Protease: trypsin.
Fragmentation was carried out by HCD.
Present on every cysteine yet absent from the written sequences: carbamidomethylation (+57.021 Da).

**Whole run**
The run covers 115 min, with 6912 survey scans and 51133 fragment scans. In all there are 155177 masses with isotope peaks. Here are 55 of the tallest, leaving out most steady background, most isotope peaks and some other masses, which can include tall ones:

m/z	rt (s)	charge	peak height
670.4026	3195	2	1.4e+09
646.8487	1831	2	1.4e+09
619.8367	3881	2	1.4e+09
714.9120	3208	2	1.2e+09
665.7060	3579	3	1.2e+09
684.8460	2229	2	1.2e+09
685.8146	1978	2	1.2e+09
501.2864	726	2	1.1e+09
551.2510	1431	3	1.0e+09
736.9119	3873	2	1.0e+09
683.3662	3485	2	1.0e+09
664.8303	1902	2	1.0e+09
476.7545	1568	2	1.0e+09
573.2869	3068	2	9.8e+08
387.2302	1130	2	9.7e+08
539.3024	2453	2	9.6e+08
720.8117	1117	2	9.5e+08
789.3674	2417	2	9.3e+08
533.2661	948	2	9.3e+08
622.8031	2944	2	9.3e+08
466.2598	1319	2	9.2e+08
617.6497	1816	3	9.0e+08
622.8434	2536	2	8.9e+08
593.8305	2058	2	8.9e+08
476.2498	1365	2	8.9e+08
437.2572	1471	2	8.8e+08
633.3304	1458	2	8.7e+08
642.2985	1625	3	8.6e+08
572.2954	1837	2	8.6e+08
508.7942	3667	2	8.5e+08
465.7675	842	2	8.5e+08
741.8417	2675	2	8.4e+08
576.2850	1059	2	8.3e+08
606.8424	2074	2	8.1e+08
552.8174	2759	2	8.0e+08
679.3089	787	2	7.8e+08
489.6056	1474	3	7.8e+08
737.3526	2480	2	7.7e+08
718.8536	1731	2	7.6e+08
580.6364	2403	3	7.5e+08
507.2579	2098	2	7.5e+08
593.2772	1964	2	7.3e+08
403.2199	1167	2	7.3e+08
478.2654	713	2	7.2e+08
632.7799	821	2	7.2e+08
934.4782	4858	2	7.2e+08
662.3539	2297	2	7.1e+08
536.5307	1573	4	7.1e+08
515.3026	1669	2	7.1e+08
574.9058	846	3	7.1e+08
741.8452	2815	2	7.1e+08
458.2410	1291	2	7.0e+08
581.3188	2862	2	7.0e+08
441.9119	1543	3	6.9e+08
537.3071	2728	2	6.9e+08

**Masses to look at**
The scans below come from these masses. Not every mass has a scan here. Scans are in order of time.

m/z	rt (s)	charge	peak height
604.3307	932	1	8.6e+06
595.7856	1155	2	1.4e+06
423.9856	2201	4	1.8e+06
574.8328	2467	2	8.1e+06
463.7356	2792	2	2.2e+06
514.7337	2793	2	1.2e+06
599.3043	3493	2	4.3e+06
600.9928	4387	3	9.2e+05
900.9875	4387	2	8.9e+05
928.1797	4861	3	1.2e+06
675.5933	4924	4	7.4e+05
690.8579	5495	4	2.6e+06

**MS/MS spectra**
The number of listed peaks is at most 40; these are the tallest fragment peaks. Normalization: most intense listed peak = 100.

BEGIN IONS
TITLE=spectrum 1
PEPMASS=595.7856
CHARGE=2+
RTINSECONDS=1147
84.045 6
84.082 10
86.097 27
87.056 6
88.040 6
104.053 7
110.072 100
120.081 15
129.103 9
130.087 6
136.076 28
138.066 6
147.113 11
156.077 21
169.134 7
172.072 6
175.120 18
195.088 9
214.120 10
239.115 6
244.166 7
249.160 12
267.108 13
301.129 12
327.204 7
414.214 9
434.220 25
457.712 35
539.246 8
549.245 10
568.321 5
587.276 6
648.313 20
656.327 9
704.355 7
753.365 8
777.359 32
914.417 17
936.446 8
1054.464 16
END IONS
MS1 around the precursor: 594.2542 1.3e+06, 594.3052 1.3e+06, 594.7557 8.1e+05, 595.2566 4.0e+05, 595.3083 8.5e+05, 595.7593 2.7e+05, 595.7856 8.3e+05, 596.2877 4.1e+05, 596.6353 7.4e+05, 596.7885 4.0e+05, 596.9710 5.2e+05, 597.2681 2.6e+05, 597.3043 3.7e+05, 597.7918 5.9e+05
Best candidate: LYHEVDGMAR, almost certain, 99%
Ions assigned: imm(E-H2O) 84.045 | imm(L/I) 86.097 | imm(D) 88.040 | imm(M) 104.053 | imm(H) 110.072 | imm(Y) 136.076 | y1 175.120 | internal HE-CO 239.115 | a2 249.160 | internal HE 267.108 | internal YH 301.129 | b3 414.214 | y4 434.220 | y8++ 457.712 | y9++ 539.246 | y5 549.245 | prec-NH3++ 587.276 | y6 648.313 | y7 777.359 | y8 914.417

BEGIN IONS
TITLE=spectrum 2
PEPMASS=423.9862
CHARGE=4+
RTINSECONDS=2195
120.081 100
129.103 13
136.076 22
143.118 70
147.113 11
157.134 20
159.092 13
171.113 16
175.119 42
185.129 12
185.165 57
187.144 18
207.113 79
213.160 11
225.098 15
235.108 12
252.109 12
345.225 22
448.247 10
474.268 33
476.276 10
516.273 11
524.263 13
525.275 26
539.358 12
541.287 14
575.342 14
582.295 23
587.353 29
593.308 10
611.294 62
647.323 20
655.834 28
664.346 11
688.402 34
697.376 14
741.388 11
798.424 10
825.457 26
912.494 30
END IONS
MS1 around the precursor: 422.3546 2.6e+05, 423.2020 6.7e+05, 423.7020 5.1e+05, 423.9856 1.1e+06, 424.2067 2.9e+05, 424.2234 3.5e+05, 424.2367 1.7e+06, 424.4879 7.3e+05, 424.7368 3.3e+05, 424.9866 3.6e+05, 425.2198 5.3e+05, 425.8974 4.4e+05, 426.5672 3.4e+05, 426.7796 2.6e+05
Best candidate: LVGIFNHSHTLEAVR, almost certain, 99%
Ions assigned: imm(F) 120.081 | internal GI-CO 143.118 | internal GI 171.113 | y1 175.119 | a2 185.165 | b2 213.160 | internal HS 225.098 | internal NH 252.109 | y3 345.225 | y4 474.268 | y9-H2O++ 516.273 | y9++ 525.275 | y10++ 582.295 | y5 587.353 | y11-NH3++ 647.323 | y11++ 655.834 | y6 688.402 | y7 825.457 | y8 912.494
Further peaks fit a co-eluting peptide: KPTLVFDPTGVTHQR (4+, m/z 424.74): b5 539.358 | y4 541.287 | y6 697.376 | y7 798.424

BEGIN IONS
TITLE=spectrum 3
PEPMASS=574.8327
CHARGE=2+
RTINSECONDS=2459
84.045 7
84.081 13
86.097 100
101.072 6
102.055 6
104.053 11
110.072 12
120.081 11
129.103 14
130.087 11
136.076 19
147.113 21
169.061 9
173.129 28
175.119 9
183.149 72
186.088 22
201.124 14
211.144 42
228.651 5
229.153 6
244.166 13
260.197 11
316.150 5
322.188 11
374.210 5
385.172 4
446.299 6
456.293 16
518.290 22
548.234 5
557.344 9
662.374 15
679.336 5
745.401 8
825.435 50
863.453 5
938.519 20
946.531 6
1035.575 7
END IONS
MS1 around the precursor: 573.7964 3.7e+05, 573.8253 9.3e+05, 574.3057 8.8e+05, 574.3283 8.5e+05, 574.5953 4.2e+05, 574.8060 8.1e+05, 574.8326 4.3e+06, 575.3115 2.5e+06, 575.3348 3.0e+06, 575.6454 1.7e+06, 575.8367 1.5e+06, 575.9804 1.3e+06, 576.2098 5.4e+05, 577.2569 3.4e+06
Best candidate: LPIYSESVIK, almost certain, 99%
Ions assigned: imm(E-H2O) 84.045 | imm(K-NH3) 84.081 | imm(L/I) 86.097 | imm(E) 102.055 | y1-H2O 129.103 | y1-NH3 130.087 | imm(Y) 136.076 | y1 147.113 | a2 183.149 | b2 211.144 | y2 260.197 | internal ESV 316.150 | internal PIY 374.210 | y4 446.299 | y9++ 518.290 | y6 662.374 | y7 825.435 | y8 938.519 | y9 1035.575
Further peaks fit a co-eluting peptide: IAHLASGLDTGMTPIAR (3+, m/z 575.31): y1 175.119 | b3 322.188 | y4 456.293 | y5 557.344 | y7 745.401

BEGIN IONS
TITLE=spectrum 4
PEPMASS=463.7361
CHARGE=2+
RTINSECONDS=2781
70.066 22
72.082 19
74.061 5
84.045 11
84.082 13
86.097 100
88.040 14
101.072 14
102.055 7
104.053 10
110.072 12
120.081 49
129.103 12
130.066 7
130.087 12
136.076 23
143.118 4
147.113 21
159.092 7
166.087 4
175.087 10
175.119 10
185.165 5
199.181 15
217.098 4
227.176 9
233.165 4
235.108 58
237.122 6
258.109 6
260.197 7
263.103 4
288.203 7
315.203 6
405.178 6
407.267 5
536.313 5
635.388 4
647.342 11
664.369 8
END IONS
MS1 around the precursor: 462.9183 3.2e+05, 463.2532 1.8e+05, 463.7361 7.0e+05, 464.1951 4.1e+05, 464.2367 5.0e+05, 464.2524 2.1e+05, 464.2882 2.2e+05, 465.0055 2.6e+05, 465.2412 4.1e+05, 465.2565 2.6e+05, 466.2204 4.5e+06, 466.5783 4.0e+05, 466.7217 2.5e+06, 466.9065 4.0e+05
Best candidate: DFQEFIK, almost certain, 98%
Ions assigned: imm(E-H2O) 84.045 | imm(K-NH3) 84.082 | imm(L/I) 86.097 | a1 88.040 | imm(Q) 101.072 | imm(E) 102.055 | imm(F) 120.081 | y1-H2O 129.103 | y1-NH3 130.087 | y1 147.113 | a2 235.108 | internal QE 258.109 | y2 260.197 | b2 263.103 | internal FQE 405.178 | y3 407.267 | y4 536.313 | y5-NH3 647.342 | y5 664.369

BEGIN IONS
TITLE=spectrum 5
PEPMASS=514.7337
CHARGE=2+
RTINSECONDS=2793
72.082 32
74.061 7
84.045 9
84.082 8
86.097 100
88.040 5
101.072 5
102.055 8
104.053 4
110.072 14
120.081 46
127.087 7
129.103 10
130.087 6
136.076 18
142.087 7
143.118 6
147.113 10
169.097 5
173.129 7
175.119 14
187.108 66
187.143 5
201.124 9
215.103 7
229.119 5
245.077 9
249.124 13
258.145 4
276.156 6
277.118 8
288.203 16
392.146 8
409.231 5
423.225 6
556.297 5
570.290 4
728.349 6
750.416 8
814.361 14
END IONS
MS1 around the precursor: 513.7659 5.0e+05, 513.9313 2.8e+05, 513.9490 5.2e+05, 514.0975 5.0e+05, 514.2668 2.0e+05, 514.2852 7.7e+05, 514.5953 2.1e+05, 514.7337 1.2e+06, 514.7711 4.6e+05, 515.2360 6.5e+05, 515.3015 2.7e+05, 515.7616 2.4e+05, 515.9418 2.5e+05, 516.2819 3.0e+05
Best candidate: DVDEFFEK, almost certain, 99%
Ions assigned: imm(V) 72.082 | imm(E-H2O) 84.045 | imm(K-NH3) 84.082 | a1 88.040 | imm(E) 102.055 | imm(F) 120.081 | y1-H2O 129.103 | y1-NH3 130.087 | y1 147.113 | a2 187.108 | b2 215.103 | y2-H2O 258.145 | y2 276.156 | internal DEF 392.146 | y3 423.225 | y4 570.290 | y6 814.361

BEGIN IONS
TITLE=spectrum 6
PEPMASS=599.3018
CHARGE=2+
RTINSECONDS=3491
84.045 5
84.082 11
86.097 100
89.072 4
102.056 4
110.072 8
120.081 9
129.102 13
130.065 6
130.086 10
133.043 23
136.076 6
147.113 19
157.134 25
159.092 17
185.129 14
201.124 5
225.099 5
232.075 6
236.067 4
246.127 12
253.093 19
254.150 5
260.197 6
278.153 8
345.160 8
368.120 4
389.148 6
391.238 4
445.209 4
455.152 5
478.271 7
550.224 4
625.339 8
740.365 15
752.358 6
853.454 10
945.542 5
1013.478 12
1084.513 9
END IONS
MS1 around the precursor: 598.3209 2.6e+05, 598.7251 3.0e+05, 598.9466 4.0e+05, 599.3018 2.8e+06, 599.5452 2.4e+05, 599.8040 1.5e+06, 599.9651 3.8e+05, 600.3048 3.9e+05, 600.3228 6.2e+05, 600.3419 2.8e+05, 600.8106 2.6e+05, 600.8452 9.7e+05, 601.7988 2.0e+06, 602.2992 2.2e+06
Best candidate: IACLDFSLMK, highly likely, 90%
Ions assigned: imm(K-NH3) 84.082 | imm(L/I) 86.097 | imm(F) 120.081 | y1-H2O 129.102 | y1-NH3 130.086 | imm(C(cam)) 133.043 | y1 147.113 | a2 157.134 | b2 185.129 | internal SL 201.124 | internal AC 232.075 | y2 278.153 | b3 345.160 | internal CLD 389.148 | y3 391.238 | y4 478.271 | y5 625.339 | y6 740.365 | y7 853.454 | y8 1013.478 | y9 1084.513

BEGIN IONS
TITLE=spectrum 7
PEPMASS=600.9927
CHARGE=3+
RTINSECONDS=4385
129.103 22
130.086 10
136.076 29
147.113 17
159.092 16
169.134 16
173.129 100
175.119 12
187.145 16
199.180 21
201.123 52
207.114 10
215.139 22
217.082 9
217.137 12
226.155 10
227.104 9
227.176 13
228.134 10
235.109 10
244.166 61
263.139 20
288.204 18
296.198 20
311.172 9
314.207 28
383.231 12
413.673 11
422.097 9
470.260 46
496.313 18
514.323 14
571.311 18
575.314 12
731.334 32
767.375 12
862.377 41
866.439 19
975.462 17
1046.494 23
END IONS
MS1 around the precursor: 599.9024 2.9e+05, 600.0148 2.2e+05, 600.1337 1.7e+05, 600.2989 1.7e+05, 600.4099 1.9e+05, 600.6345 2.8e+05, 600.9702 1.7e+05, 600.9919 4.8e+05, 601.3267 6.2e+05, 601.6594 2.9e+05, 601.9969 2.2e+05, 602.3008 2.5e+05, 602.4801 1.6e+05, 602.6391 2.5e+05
Best candidate: TVLLSIQALMCTPEPK, almost certain, 99%
Ions assigned: y1-H2O 129.103 | y1-NH3 130.086 | y1 147.113 | a2 173.129 | internal LL-CO 199.180 | b2 201.123 | y2-H2O 226.155 | internal PE 227.104 | internal LL 227.176 | y2 244.166 | b3-H2O 296.198 | b3 314.207 | y4 470.260 | b5-H2O 496.313 | b5 514.323 | y5 571.311 | y6 731.334 | y7 862.377 | y8 975.462 | y9 1046.494

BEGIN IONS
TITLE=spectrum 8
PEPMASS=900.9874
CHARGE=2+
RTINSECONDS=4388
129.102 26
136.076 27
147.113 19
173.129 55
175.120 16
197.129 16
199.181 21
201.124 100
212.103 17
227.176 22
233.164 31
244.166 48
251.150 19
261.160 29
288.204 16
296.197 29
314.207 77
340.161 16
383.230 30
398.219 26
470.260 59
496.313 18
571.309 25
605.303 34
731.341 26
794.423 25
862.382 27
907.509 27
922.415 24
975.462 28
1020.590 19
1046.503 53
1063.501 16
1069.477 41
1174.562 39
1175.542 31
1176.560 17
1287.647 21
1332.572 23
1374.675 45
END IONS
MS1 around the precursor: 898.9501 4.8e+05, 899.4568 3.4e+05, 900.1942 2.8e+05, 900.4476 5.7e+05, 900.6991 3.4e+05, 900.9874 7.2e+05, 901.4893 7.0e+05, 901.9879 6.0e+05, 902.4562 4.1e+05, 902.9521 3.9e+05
Same neutral mass as scan 7, in a different charge state and at about the same time. Shared peaks include that scan's y1, y2, y4, y5, y6, y7, y8 and y9.
Best candidate: TVLLSIQALMCTPEPK, almost certain, 99%
Ions assigned: y1-H2O 129.102 | y1 147.113 | a2 173.129 | internal LL-CO 199.181 | b2 201.124 | internal LL 227.176 | y2 244.166 | b3-H2O 296.197 | b3 314.207 | y4 470.260 | b5-H2O 496.313 | y5 571.309 | y6 731.341 | y7 862.382 | y8 975.462 | y9 1046.503 | y10 1174.562 | y11 1287.647 | y12 1374.675

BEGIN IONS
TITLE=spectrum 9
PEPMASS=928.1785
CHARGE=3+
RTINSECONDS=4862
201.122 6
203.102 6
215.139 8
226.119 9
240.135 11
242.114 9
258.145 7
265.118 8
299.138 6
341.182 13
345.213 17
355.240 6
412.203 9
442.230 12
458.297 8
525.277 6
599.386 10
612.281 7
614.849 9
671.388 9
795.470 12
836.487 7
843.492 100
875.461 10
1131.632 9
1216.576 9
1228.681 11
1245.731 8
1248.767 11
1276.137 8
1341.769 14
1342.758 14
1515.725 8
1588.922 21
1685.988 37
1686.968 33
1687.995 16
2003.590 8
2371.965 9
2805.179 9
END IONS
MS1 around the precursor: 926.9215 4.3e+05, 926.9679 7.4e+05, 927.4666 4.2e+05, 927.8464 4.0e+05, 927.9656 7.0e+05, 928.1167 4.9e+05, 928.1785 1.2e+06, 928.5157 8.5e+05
Best candidate: GVTTTTSATYLPPGWVSLLHLQLPTK isolated at M+1, highly likely, 90%
Ions assigned: internal VT 201.122 | internal TT 203.102 | b3-H2O 240.135 | b3 258.145 | internal TY 265.118 | b4-H2O 341.182 | y3 345.213 | b5-H2O 442.230 | y4 458.297 | y15++ 843.492 | y11 1248.767 | y14 1588.922 | y15 1685.988

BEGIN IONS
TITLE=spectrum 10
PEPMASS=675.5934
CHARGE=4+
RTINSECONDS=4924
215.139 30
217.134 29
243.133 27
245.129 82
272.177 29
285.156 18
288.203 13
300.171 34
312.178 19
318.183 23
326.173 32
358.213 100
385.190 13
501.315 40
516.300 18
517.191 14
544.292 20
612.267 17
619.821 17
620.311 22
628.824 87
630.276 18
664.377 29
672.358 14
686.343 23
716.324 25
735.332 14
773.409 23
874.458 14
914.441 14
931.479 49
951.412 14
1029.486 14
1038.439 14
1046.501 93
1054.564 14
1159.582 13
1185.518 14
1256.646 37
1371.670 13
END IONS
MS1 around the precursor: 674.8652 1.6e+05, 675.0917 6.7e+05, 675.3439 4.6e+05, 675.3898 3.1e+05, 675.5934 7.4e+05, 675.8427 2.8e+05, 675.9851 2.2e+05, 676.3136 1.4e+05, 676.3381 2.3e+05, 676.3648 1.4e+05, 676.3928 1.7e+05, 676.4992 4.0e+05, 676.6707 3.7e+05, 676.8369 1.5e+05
Best candidate: IEWTDAPTWIIDPIDGTTNFVHR isolated at M+2, almost certain, 99%
Ions assigned: a2 215.139 | b2 243.133 | internal WI-CO 272.177 | internal WI 300.171 | y2 312.178 | internal IDP 326.173 | internal PTW 385.190 | y11-H2O++ 619.821 | y11-NH3++ 620.311 | y11++ 628.824 | y5 672.358 | y12++ 686.343 | b6 716.324 | y6 773.409 | y7 874.458 | b8 914.441 | y8 931.479 | y9-NH3 1029.486 | y9 1046.501 | y10 1159.582 | y11 1256.646 | y12 1371.670

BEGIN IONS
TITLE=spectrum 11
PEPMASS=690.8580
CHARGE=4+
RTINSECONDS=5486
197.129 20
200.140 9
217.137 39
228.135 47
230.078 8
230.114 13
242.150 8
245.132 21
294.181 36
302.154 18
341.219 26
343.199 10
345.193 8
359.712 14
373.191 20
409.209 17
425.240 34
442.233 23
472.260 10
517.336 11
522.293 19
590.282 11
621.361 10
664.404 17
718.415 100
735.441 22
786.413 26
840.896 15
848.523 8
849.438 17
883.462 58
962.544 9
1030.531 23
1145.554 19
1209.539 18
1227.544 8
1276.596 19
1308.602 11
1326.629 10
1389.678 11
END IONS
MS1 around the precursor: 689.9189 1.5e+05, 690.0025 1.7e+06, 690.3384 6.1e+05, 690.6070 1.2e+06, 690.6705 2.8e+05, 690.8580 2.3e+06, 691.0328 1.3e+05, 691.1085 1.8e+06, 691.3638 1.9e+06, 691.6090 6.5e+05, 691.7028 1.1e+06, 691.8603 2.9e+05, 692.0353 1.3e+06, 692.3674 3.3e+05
Best candidate: MLGAVSDTLTDAGHDLTVLMPVIDFK isolated at M+1, highly likely, 90%
Ions assigned: internal PV 197.129 | a2 217.137 | internal GAV 228.135 | internal LGA 242.150 | b2 245.132 | y2 294.181 | b3 302.154 | internal LGAV 341.219 | a4 345.193 | y6++ 359.712 | b4 373.191 | y3 409.209 | internal PVID 425.240 | b5 472.260 | y4 522.293 | y5 621.361 | y6 718.415 | b17-H2O++ 840.896 | y8 962.544

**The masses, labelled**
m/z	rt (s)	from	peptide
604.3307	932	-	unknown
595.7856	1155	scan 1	LYHEVDGMAR
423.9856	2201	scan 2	LVGIFNHSHTLEAVR
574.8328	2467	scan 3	LPIYSESVIK
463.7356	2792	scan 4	DFQEFIK
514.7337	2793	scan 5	DVDEFFEK
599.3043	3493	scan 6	IACLDFSLMK
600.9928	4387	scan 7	TVLLSIQALMCTPEPK
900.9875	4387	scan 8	TVLLSIQALMCTPEPK
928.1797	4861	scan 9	GVTTTTSATYLPPGWVSLLHLQLPTK isolated at M+1
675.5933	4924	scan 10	IEWTDAPTWIIDPIDGTTNFVHR isolated at M+2
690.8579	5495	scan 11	MLGAVSDTLTDAGHDLTVLMPVIDFK isolated at M+1